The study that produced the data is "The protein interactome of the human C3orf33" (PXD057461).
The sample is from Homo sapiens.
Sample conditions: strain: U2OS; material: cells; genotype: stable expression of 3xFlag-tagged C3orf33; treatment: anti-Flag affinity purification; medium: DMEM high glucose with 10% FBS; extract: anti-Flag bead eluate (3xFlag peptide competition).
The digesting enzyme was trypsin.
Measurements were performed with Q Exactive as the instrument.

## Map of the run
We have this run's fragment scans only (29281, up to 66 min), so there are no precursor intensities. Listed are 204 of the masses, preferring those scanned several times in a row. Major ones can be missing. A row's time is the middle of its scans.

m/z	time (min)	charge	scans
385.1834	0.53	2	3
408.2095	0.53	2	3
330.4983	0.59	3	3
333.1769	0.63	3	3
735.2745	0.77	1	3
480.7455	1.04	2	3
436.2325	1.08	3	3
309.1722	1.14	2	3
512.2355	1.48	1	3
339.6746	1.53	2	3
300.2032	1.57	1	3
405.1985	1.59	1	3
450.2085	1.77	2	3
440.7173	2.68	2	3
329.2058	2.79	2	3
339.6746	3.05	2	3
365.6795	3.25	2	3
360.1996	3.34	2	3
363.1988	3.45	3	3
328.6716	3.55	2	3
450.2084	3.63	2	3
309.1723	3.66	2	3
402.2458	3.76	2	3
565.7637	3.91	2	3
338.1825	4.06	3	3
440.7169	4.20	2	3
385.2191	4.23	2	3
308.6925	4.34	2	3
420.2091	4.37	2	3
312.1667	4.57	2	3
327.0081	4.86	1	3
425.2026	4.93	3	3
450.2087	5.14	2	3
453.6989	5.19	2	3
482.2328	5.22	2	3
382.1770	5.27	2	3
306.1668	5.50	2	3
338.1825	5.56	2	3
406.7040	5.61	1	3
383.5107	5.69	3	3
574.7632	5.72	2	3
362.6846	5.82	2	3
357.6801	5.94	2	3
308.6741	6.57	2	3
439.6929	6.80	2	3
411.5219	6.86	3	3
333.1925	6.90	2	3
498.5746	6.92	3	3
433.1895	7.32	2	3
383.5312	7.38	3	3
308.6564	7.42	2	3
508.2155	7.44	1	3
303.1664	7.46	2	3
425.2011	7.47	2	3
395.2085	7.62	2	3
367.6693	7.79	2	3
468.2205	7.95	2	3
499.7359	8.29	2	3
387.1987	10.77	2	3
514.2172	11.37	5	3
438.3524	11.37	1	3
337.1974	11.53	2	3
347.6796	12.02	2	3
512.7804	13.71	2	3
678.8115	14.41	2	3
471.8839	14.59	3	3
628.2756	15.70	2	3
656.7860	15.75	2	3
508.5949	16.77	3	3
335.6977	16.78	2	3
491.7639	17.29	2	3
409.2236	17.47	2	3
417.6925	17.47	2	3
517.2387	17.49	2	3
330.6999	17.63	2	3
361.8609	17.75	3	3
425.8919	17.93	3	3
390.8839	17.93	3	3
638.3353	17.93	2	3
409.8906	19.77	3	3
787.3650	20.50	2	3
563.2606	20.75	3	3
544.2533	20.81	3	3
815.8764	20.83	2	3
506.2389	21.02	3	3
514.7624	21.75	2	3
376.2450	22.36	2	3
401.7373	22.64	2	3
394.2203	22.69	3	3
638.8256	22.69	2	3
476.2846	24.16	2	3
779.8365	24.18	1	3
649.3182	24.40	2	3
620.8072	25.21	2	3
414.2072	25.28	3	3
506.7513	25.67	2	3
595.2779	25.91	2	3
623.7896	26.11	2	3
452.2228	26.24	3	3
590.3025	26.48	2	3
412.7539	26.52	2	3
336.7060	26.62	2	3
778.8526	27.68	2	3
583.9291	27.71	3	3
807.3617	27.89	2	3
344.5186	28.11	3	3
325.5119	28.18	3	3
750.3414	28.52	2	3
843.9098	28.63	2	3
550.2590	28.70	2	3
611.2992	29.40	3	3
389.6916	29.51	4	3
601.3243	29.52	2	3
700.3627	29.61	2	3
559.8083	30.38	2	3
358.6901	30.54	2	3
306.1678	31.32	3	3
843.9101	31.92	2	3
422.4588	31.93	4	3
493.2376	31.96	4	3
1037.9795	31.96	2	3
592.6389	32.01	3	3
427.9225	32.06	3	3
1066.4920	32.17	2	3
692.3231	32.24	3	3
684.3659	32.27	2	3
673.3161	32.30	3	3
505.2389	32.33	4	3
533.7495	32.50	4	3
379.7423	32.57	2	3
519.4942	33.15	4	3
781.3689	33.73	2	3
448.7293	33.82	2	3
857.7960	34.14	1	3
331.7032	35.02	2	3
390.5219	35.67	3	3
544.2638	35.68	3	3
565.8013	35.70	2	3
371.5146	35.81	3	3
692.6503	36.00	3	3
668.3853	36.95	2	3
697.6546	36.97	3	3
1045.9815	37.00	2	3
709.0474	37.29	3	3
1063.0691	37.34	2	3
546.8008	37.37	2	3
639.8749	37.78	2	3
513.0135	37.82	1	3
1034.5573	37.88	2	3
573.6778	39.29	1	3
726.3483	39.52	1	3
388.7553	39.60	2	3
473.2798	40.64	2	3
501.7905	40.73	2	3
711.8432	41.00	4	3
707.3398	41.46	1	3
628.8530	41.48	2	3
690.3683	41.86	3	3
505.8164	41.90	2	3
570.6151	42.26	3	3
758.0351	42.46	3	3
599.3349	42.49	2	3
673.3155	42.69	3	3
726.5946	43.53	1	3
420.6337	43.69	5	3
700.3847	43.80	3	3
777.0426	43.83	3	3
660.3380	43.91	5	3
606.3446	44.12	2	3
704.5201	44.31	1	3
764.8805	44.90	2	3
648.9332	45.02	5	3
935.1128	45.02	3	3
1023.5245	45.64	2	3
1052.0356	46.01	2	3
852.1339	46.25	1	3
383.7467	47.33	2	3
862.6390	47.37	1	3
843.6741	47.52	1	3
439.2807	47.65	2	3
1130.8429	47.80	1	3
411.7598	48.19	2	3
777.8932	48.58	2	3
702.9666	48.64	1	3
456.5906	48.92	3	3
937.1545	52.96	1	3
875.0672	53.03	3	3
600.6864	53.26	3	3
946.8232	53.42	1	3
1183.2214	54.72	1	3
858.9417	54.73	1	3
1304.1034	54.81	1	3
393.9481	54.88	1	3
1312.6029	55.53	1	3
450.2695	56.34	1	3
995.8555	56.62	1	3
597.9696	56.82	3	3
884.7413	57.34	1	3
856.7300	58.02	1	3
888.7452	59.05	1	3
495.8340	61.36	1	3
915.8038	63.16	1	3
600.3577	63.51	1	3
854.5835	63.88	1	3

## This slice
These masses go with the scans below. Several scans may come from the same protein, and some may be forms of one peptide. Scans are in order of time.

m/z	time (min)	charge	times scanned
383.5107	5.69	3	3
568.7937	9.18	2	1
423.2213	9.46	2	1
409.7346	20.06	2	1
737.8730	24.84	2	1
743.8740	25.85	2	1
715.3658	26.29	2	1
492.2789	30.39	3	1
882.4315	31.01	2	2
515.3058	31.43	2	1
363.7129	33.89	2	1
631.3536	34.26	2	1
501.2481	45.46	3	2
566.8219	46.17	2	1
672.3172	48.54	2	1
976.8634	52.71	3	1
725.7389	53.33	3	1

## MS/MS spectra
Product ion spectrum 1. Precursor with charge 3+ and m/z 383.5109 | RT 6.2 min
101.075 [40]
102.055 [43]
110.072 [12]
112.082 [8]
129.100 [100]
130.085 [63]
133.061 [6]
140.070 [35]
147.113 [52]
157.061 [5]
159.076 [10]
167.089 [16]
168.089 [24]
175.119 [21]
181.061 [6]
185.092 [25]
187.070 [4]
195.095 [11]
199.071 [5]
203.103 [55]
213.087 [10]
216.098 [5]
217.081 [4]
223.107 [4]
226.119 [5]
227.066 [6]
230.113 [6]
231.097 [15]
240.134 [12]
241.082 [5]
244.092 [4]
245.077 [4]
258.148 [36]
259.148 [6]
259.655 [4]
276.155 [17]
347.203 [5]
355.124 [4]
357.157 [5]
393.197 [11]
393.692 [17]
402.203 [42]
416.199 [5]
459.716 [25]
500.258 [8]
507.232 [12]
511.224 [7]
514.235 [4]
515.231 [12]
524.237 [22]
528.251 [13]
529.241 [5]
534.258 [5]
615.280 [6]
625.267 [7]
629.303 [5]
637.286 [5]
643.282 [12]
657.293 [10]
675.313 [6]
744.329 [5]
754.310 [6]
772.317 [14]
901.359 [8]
Rank 1: TEDQRNEEK [0.99]
Source protein: Guanine nucleotide-binding protein G(s) subunit alpha isoforms short (GNAS, P63092)
What each peak is: y1 (147.11), y2 (276.16), y3++ (203.10), y6++ (402.20), y7++ (459.72), y8++ (524.24), b2 (231.10), b6 (744.33), y1-NH3 (130.09), y2-H2O (258.15), y6-H2O++ (393.20), y6-NH3++ (393.69), y8-H2O++ (515.23), b2-H2O (213.09), int(DQRN) (514.24), int(QRNE) (528.25), imm E (102.06)

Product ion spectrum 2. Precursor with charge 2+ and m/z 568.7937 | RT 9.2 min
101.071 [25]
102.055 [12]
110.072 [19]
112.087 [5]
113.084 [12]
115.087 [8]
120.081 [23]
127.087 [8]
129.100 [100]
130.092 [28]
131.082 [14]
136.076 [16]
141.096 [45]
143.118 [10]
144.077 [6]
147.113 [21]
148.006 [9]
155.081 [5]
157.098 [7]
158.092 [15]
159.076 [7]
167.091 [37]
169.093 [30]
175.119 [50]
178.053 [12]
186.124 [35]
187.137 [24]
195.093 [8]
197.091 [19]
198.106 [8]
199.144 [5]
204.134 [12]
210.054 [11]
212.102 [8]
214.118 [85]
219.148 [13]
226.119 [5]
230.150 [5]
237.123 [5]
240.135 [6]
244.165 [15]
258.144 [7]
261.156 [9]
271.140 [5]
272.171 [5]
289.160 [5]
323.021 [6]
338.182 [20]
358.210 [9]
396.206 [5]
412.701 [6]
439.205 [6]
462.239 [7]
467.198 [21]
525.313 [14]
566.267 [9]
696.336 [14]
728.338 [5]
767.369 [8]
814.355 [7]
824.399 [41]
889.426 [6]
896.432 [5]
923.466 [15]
Rank 1: VNVGAGSH[Carbamidomethyl]PNK [0.70]
Source protein: Filamin-A (FLNA, P21333), if the peptide is right
What each peak is: y1 (147.11), y2 (261.16), y3 (358.21), y6 (696.34), y7 (767.37), y8 (824.40), y8++ (412.70), y9 (923.47), y9++ (462.24), b2 (214.12), y1-H2O (129.10), b2-NH3 (197.09), a2 (186.12), int(NVG) (271.14), imm H (110.07)

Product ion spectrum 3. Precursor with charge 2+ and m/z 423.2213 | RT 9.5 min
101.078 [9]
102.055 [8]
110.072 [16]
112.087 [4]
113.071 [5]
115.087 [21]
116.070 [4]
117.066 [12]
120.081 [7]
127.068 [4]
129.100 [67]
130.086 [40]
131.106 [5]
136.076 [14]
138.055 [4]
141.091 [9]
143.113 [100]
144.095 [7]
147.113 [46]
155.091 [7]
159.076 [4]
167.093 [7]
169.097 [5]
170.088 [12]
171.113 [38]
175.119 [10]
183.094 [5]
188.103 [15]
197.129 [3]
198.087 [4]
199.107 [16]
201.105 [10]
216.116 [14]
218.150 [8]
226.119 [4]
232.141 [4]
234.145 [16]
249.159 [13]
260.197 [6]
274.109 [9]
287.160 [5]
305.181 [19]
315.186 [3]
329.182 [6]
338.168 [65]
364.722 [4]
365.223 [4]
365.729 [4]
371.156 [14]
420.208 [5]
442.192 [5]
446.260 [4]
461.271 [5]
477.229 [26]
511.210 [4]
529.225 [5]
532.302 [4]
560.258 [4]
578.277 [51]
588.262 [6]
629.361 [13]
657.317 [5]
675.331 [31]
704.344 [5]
Rank 1: AVPTGDASK [0.99]
Source protein: Filamin-A (FLNA, P21333)
What each peak is: y1 (147.11), y2 (234.15), y3 (305.18), y4 (420.21), y5 (477.23), y6 (578.28), y7 (675.33), y7++ (338.17), b2 (171.11), y1-NH3 (130.09), y7-H2O (657.32), int(PTGD) (371.16), int(PTGDA) (442.19), int(PTGDAS) (529.23)

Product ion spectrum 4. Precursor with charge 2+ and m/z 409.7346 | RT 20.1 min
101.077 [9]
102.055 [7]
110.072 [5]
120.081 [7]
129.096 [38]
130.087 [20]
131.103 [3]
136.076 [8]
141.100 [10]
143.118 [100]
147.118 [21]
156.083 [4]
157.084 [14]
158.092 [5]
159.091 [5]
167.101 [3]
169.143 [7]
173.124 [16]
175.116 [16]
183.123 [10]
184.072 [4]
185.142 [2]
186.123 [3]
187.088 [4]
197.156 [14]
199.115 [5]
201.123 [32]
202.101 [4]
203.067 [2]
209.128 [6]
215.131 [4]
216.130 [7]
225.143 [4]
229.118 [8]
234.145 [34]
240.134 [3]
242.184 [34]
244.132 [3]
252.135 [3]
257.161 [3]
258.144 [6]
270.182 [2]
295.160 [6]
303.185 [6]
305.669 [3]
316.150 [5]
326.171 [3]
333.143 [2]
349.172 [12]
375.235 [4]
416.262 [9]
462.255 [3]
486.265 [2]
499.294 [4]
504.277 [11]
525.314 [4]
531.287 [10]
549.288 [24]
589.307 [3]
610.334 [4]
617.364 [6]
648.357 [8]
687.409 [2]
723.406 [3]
Rank 1: [Carbamidomethyl]-LVSIDSK [0.90]
Source protein: Filamin-A (FLNA, P21333) (or a close relative)
What each peak is: y2 (234.15), y3 (349.17), y4 (462.26), y5 (549.29), y6 (648.36), b2 (270.18), y1-NH3 (130.09), a1 (143.12), a2 (242.18), int(SI) (201.12), int(DS) (203.07), int(ID) (229.12), int(SID) (316.15)

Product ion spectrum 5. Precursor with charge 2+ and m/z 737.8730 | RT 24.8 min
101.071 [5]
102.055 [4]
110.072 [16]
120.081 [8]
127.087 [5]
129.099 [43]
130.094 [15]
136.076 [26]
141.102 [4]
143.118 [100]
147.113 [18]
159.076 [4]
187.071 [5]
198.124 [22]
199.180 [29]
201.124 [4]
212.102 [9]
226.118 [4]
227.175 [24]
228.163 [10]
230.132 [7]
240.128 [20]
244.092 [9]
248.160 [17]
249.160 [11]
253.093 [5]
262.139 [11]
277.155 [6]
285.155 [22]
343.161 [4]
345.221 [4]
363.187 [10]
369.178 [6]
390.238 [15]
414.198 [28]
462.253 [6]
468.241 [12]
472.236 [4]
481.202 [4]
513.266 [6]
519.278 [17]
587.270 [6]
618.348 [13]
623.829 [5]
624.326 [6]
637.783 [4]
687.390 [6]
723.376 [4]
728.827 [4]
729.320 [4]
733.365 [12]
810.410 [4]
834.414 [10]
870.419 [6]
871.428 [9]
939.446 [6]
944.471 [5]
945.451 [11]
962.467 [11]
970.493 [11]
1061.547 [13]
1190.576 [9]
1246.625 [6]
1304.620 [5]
Rank 1: [Carbamidomethyl]-INEVQTDVGVDTK [0.90]
Source protein: Twinfilin-1 (TWF1, Q12792)
What each peak is: y1 (147.11), y2 (248.16), y3 (363.19), y4 (462.25), y5 (519.28), y6 (618.35), y7 (733.37), y8 (834.41), y9 (962.47), y10 (1061.55), y11 (1190.58), y12 (1304.62), b2 (285.16), b3 (414.20), b4 (513.27), y9-H2O (944.47), y9-NH3 (945.45), b8-NH3 (939.45), a1 (143.12), int(NE) (244.09), int(NEV) (343.16), imm Q (101.07), imm E (102.06)

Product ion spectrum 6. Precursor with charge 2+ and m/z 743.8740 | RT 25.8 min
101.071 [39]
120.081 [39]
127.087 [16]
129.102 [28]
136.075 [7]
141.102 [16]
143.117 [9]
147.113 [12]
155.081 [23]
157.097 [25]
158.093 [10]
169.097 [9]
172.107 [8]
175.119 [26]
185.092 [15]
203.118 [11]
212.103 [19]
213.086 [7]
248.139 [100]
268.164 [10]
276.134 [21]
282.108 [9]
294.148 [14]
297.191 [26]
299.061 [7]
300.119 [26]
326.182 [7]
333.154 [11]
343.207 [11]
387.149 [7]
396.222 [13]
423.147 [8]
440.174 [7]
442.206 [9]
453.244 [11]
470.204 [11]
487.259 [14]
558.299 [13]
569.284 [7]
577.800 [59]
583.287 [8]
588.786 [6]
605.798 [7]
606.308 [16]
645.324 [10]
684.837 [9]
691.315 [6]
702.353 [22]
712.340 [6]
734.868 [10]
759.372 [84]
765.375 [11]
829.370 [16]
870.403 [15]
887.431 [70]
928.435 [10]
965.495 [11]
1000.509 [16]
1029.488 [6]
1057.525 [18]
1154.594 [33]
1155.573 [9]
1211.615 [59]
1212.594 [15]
Rank 1: [Carbamidomethyl]-AFGPGLQGGSAGSPAR [0.40]
Source protein: Filamin-A (FLNA, P21333), if the peptide is right
What each peak is: y1 (175.12), y3 (343.21), y5 (487.26), y6 (558.30), y7 (645.32), y8 (702.35), y9 (759.37), y10 (887.43), y11 (1000.51), y13 (1154.59), y13++ (577.80), y14 (1211.62), y14++ (606.31), b2 (276.13), b3 (333.15), b12 (1057.53), y1-NH3 (158.09), y3-NH3 (326.18), y10-NH3 (870.40), y13-NH3++ (569.28), a1 (101.07), a2 (248.14), precursor-H2O++ (734.87), int(GP-CO) (127.09), int(PA-CO) (141.10), int(GP) (155.08), int(SP-CO) (157.10), int(PA) (169.10), int(SP) (185.09), int(GPG) (212.10), int(PGL) (268.16), int(PGLQ) (396.22), int(PGLQG) (453.24), imm F (120.08)

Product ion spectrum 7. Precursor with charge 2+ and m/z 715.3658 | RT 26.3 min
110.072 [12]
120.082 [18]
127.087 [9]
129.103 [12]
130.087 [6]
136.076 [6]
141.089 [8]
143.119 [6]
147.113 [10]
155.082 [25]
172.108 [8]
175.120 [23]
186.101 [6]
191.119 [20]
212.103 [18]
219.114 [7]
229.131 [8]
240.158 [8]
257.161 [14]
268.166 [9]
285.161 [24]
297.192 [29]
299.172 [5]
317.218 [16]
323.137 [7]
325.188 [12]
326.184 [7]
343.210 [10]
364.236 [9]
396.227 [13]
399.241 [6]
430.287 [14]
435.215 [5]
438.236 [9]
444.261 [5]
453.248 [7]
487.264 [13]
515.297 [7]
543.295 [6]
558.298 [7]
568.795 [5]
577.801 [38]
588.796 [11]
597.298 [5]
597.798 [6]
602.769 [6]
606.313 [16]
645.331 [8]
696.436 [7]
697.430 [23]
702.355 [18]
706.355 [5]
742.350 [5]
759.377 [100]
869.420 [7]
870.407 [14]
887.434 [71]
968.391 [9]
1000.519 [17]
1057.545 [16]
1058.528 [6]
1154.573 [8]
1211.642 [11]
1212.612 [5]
Rank 1: AFGPGLQGGSAGSPAR [0.99]
Source protein: Filamin-A (FLNA, P21333)
What each peak is: y1 (175.12), y3 (343.21), y5 (487.26), y6 (558.30), y7 (645.33), y8 (702.36), y9 (759.38), y10 (887.43), y11 (1000.52), y12 (1057.55), y13++ (577.80), y14++ (606.31), b2 (219.11), b6 (543.30), y2-NH3 (229.13), y3-NH3 (326.18), y9-NH3 (742.35), y10-H2O (869.42), y10-NH3 (870.41), y10-H2O++ (435.22), y13-H2O++ (568.80), y14-NH3++ (597.80), a2 (191.12), a6 (515.30), precursor-H2O++ (706.36), int(GP-CO) (127.09), int(GP) (155.08), int(GPG) (212.10), int(PGL) (268.17), int(GLQ) (299.17), int(GPGL) (325.19), int(PGLQ) (396.23), int(PGLQG) (453.25), imm F (120.08)

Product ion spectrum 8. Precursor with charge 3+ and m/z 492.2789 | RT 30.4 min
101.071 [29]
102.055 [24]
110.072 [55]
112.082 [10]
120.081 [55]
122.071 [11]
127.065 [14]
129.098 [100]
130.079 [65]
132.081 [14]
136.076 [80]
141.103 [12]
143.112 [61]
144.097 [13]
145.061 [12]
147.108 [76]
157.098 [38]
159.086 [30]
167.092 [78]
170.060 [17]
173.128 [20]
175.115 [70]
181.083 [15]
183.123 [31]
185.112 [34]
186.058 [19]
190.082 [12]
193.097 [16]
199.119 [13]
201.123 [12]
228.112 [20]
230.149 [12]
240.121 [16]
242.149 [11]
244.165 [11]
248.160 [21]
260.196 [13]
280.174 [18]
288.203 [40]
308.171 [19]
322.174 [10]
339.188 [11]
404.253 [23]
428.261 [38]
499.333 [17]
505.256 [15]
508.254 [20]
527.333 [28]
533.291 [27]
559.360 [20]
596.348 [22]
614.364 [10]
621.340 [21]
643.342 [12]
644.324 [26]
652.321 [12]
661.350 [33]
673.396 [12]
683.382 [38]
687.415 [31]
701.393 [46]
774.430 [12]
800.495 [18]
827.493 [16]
Rank 1: [Carbamidomethyl]-RLTVSSLQESGLK [0.70]
Source protein: Filamin-A (FLNA, P21333), if the peptide is right
What each peak is: y2 (260.20), y4 (404.25), y5 (533.29), y6 (661.35), y7 (774.43), b3 (428.26), b4 (527.33), b5 (614.36), b6 (701.39), y6-H2O (643.34), y6-NH3 (644.32), y6-H2O++ (322.17), b5-H2O (596.35), b6-H2O (683.38), a4 (499.33), a6 (673.40), imm Q (101.07), imm E (102.06)

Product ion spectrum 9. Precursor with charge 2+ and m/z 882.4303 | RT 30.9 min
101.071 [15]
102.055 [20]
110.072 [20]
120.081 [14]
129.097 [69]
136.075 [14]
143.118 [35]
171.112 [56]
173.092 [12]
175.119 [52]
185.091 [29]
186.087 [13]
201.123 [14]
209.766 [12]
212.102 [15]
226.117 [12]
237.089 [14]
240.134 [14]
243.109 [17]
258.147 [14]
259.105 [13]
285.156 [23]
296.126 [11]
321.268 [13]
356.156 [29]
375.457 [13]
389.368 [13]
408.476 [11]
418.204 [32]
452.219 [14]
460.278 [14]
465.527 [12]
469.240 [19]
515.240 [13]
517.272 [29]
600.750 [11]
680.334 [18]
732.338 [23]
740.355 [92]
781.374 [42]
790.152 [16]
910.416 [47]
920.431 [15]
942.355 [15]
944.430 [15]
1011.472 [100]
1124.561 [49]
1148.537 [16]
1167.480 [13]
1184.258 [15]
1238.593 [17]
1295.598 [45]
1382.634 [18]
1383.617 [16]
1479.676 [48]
Rank 1: VANPSGNLTETYVQDR [0.99]
Source protein: Filamin-A (FLNA, P21333)
What each peak is: y1 (175.12), y3 (418.20), y4 (517.27), y5 (680.33), y6 (781.37), y7 (910.42), y8 (1011.47), y9 (1124.56), y10 (1238.59), y13++ (740.36), b2 (171.11), b3 (285.16), b5 (469.24), a2 (143.12), int(PS) (185.09), int(AN) (186.09), int(NP) (212.10), int(SGN) (259.11), int(NPSG) (356.16), imm Q (101.07), imm E (102.06), imm Y (136.08)

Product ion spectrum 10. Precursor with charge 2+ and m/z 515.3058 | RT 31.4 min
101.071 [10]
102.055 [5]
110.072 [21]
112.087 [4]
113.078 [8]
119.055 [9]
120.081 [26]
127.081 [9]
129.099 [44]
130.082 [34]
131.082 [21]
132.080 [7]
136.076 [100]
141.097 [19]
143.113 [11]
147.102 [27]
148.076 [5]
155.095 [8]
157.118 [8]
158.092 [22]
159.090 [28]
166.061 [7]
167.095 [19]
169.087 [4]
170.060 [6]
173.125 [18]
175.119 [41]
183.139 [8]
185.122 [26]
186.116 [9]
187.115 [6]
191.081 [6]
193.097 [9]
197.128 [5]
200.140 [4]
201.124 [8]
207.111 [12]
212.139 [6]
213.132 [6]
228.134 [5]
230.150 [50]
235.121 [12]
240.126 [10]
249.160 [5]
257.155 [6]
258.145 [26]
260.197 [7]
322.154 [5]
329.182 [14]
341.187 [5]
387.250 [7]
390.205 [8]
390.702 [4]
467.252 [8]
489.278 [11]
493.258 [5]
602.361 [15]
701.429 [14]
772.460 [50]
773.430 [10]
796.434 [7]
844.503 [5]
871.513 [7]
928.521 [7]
Rank 1: [Carbamidomethyl]-TVAVIGGISR [0.55]
Source protein: Probable ATP-dependent RNA helicase DDX23 (DDX23, Q9BUQ8), if the peptide is right
What each peak is: y1 (175.12), y5 (489.28), y6 (602.36), y7 (701.43), y8 (772.46), b2 (258.15), b3 (329.18), y1-NH3 (158.09), a1 (131.08), a2 (230.15), int(IGG) (228.13), imm R-NH3 (112.09)

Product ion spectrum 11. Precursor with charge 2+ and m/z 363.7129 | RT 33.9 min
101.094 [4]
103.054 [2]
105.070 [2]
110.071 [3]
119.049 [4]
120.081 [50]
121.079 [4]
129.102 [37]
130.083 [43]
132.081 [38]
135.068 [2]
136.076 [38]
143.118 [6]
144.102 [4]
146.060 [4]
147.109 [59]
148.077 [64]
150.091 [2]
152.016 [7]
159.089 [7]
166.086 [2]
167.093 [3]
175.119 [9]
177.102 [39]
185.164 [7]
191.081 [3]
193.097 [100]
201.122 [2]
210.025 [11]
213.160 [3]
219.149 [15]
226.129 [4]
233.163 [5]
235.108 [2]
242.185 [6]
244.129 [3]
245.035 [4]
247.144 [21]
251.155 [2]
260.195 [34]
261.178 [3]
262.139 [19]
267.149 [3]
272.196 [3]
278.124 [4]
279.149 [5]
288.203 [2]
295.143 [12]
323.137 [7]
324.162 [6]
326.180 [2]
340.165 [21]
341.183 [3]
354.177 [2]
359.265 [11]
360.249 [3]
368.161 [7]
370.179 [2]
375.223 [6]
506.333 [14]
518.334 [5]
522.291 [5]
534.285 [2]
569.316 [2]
Rank 1: unidentified

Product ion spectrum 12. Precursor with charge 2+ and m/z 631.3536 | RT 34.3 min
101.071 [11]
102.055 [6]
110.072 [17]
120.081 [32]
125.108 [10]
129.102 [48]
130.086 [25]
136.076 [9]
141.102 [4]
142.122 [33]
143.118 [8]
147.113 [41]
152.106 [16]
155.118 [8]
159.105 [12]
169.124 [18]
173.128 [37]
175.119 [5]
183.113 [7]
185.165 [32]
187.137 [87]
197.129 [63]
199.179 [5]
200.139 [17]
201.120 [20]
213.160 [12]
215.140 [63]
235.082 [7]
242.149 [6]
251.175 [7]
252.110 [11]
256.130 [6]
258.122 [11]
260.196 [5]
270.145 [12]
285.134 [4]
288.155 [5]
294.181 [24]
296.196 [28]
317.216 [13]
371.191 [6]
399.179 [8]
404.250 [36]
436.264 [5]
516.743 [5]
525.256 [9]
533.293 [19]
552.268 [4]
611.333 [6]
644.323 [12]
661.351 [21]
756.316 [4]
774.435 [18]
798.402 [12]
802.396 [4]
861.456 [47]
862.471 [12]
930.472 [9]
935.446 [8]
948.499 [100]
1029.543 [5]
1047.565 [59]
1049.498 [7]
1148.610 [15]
Rank 1: LTVSSLQESGLK [0.99]
Source protein: Filamin-A (FLNA, P21333)
What each peak is: y1 (147.11), y2 (260.20), y3 (317.22), y4 (404.25), y5 (533.29), y6 (661.35), y7 (774.44), y9 (948.50), y10 (1047.57), y11 (1148.61), b2 (215.14), y1-H2O (129.10), y1-NH3 (130.09), y6-NH3 (644.32), b2-H2O (197.13), b3-H2O (296.20), int(LQ) (242.15), int(TVS-H2O) (270.15), int(TVS) (288.16), int(LQE) (371.19), imm Q (101.07), imm E (102.06)
Probable second peptide in the scan: LVNHFVEEFK/2 at m/z 631.33, with b2 (213.16), y2 (294.18), y4 (552.27), b5 (611.33), y6 (798.40), y8 (1049.50)

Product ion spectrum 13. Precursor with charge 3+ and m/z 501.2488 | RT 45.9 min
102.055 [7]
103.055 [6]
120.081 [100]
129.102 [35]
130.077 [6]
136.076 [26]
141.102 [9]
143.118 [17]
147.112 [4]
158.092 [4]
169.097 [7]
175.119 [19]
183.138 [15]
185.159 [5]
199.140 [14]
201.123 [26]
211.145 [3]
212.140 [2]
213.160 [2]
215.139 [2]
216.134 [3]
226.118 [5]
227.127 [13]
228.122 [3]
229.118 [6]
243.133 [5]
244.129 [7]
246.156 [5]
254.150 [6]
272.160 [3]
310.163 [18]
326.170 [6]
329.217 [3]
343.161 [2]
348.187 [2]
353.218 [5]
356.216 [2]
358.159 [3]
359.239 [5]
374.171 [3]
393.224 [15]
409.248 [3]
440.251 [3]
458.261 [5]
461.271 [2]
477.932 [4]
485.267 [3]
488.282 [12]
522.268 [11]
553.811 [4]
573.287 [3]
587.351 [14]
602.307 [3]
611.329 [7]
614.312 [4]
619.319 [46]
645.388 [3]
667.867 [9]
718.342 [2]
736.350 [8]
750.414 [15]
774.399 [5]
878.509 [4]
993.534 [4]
Rank 1: SKIEDYFPEFAR [0.99]
Source protein: Guanine nucleotide-binding protein G(s) subunit alpha isoforms short (GNAS, P63092)
What each peak is: y1 (175.12), y2 (246.16), y3 (393.22), y4 (522.27), y5 (619.32), y5++ (310.16), b2 (216.13), b3 (329.22), b4 (458.26), b5 (573.29), b6 (736.35), y1-NH3 (158.09), b4-H2O (440.25), b6-H2O (718.34), int(IE-CO) (215.14), int(IE) (243.13), int(IED) (358.16), int(FPE) (374.17), imm E (102.06), imm F (120.08), imm Y (136.08)
Probable second peptide in the scan: APLDLDKYVEIAR/3 at m/z 501.61, with b2 (169.10), y3 (359.24), y4 (488.28), y5 (587.35), y6 (750.41), y7 (878.51), y8 (993.53)

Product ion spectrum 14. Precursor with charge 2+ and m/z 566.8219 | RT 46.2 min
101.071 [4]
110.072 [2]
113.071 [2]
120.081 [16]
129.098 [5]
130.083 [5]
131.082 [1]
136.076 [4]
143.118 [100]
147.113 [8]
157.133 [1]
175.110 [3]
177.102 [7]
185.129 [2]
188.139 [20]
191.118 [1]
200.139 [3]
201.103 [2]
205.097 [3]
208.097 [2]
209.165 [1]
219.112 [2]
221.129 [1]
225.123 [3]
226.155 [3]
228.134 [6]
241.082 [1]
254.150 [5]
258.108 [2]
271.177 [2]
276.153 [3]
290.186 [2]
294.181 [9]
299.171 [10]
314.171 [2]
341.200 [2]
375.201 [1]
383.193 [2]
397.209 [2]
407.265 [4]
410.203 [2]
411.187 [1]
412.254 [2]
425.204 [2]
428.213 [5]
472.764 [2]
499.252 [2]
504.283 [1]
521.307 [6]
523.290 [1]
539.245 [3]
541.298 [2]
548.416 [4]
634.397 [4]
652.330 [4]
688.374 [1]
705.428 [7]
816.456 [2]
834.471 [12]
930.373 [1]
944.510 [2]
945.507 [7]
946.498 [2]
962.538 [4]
Rank 1: [Carbamidomethyl]-LQEALNLFK [0.85]
Source protein: Guanine nucleotide-binding protein G(s) subunit alpha isoforms short (GNAS, P63092)
What each peak is: y1 (147.11), y2 (294.18), y3 (407.27), y4 (521.31), y5 (634.40), y6 (705.43), y7 (834.47), y8 (962.54), b2 (299.17), b3 (428.21), b4 (499.25), y4-NH3 (504.28), y7-H2O (816.46), y8-H2O (944.51), y8-NH3 (945.51), y8-H2O++ (472.76), b3-H2O (410.20), b3-NH3 (411.19), a1 (143.12), a2 (271.18), int(AL-CO) (157.13), int(AL) (185.13), int(LN-CO) (200.14), int(LN) (228.13), int(QE) (258.11), int(EAL) (314.17), int(NLF) (375.20), int(ALNL) (412.25), imm Q (101.07), imm F (120.08)

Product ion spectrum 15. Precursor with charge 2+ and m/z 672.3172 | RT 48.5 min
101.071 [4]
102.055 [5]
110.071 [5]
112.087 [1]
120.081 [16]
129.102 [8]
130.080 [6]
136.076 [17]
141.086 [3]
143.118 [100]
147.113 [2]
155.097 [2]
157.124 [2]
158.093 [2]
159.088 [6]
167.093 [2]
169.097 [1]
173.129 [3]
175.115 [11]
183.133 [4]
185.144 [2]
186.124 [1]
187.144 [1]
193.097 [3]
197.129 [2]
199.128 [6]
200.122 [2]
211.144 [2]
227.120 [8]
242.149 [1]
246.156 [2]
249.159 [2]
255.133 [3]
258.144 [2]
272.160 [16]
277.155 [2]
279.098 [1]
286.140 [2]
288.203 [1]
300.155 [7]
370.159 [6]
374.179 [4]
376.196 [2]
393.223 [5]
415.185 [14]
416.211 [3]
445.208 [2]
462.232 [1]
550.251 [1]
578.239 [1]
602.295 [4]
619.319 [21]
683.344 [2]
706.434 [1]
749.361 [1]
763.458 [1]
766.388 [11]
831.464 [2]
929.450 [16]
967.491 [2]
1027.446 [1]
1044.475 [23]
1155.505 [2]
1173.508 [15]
Against scan 13, the neutral mass is about 158.10 Da lighter. Shared peaks include that scan's y2, y3 and y5. Moved by the same mass: scan 13's b4 to 300.16 (b2 here), b5 to 415.19 (b3 here), b6 to 578.24 (b4 here).
Rank 1: [Carbamidomethyl]-IEDYFPEFAR [0.85]
Source protein: Guanine nucleotide-binding protein G(s) subunit alpha isoforms short (GNAS, P63092)
What each peak is: y2 (246.16), y3 (393.22), y5 (619.32), y6 (766.39), y7 (929.45), y8 (1044.48), y9 (1173.51), b2 (300.16), b3 (415.19), b4 (578.24), y1-NH3 (158.09), y3-NH3 (376.20), y5-NH3 (602.30), y6-NH3 (749.36), y8-NH3 (1027.45), y9-H2O (1155.51), a1 (143.12), a2 (272.16), a4 (550.25), int(DY) (279.10), int(PEFA) (445.21), imm E (102.06), imm R-NH3 (112.09), imm F (120.08), imm Y (136.08)

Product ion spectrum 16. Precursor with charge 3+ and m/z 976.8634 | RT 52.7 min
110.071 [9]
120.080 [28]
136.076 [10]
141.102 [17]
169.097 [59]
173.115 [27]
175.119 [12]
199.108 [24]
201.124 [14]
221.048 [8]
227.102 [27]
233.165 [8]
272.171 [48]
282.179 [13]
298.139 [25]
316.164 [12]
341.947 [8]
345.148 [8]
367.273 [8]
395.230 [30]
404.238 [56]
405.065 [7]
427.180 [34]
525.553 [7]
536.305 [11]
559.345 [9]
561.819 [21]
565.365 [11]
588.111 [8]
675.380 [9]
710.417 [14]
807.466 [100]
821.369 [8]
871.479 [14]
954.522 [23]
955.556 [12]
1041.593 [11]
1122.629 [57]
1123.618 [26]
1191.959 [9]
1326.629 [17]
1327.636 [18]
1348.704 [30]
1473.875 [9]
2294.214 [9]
Rank 1: LFTDPLALLGLPAEEPEPAFPPVLEPR [0.90]
Source protein: Signal-induced proliferation-associated protein 1 (SIPA1, Q96FS4)
What each peak is: y1 (175.12), y2 (272.17), y6 (710.42), y7 (807.47), y7++ (404.24), y8 (954.52), y10 (1122.63), y10++ (561.82), y12 (1348.70), b8 (871.48), b10 (1041.59), y7-H2O++ (395.23), a2 (233.17), int(PA-CO) (141.10), int(PA) (169.10), int(EP-CO) (199.11), int(EP) (227.10), int(PLA) (282.18), int(PAE) (298.14), int(PAF) (316.16), int(PAEE) (427.18), int(PPVLE) (536.31), int(PLALLG) (565.37), imm F (120.08)

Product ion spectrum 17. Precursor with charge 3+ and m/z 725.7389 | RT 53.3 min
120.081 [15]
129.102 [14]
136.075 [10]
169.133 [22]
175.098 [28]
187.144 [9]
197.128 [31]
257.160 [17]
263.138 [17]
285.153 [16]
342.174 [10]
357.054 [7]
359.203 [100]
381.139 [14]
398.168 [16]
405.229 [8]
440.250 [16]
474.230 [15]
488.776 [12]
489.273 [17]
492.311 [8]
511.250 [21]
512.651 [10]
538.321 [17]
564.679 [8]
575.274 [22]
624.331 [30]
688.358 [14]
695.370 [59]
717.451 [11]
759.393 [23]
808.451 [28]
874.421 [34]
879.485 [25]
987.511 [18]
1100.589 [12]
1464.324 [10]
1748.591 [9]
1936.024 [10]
Rank 1: [Carbamidomethyl]-NPEILAIAPVLLDALTDPSR [0.70]
Source protein: Stalled ribosome sensor GCN1 (GCN1, Q92616), if the peptide is right
What each peak is: y3 (359.20), y4 (474.23), y5 (575.27), y6 (688.36), y7 (759.39), y8 (874.42), y9 (987.51), y10 (1100.59), b3 (398.17), b4 (511.25), b5 (624.33), b6 (695.37), b7 (808.45), b8 (879.49), y3-NH3 (342.17), b3-NH3 (381.14), int(PV-CO) (169.13), int(PV) (197.13), int(PVLLD) (538.32)

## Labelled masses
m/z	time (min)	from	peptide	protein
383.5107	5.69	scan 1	TEDQRNEEK	GNAS
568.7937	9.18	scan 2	VNVGAGSH[Carbamidomethyl]PNK (uncertain)	FLNA, if the peptide is right
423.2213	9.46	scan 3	AVPTGDASK	FLNA
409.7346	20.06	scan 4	[Carbamidomethyl]-LVSIDSK	FLNA (or a close relative)
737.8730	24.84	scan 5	[Carbamidomethyl]-INEVQTDVGVDTK	TWF1
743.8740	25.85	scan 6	[Carbamidomethyl]-AFGPGLQGGSAGSPAR (only a guess)	FLNA, if the peptide is right
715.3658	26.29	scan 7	AFGPGLQGGSAGSPAR	FLNA
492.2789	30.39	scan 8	[Carbamidomethyl]-RLTVSSLQESGLK (uncertain)	FLNA, if the peptide is right
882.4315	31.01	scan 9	VANPSGNLTETYVQDR	FLNA
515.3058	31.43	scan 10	[Carbamidomethyl]-TVAVIGGISR (uncertain)	DDX23, if the peptide is right
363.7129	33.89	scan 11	no label	-
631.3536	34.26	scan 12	LTVSSLQESGLK	FLNA
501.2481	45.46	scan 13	SKIEDYFPEFAR	GNAS
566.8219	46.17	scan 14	[Carbamidomethyl]-LQEALNLFK	GNAS
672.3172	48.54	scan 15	[Carbamidomethyl]-IEDYFPEFAR	GNAS
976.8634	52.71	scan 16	LFTDPLALLGLPAEEPEPAFPPVLEPR	SIPA1
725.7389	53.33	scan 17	[Carbamidomethyl]-NPEILAIAPVLLDALTDPSR (uncertain)	GCN1, if the peptide is right

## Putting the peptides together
- Scans 1, 13, 14 and 15: 4 peptides of Guanine nucleotide-binding protein G(s) subunit alpha isoforms short (GNAS, P63092). These scans cover residues 9-17, 266-274 and 306-317 of its 394 residues.
- Scans 3, 4, 7, 9 and 12: 5 peptides of Filamin-A (FLNA, P21333). These scans cover residues 121-127, 1072-1087, 1297-1312, 1636-1644 and 2335-2346 of its 2647 residues. 1 of the peptides could also come from a close relative. Scans 2, 6 and 8 may belong here too.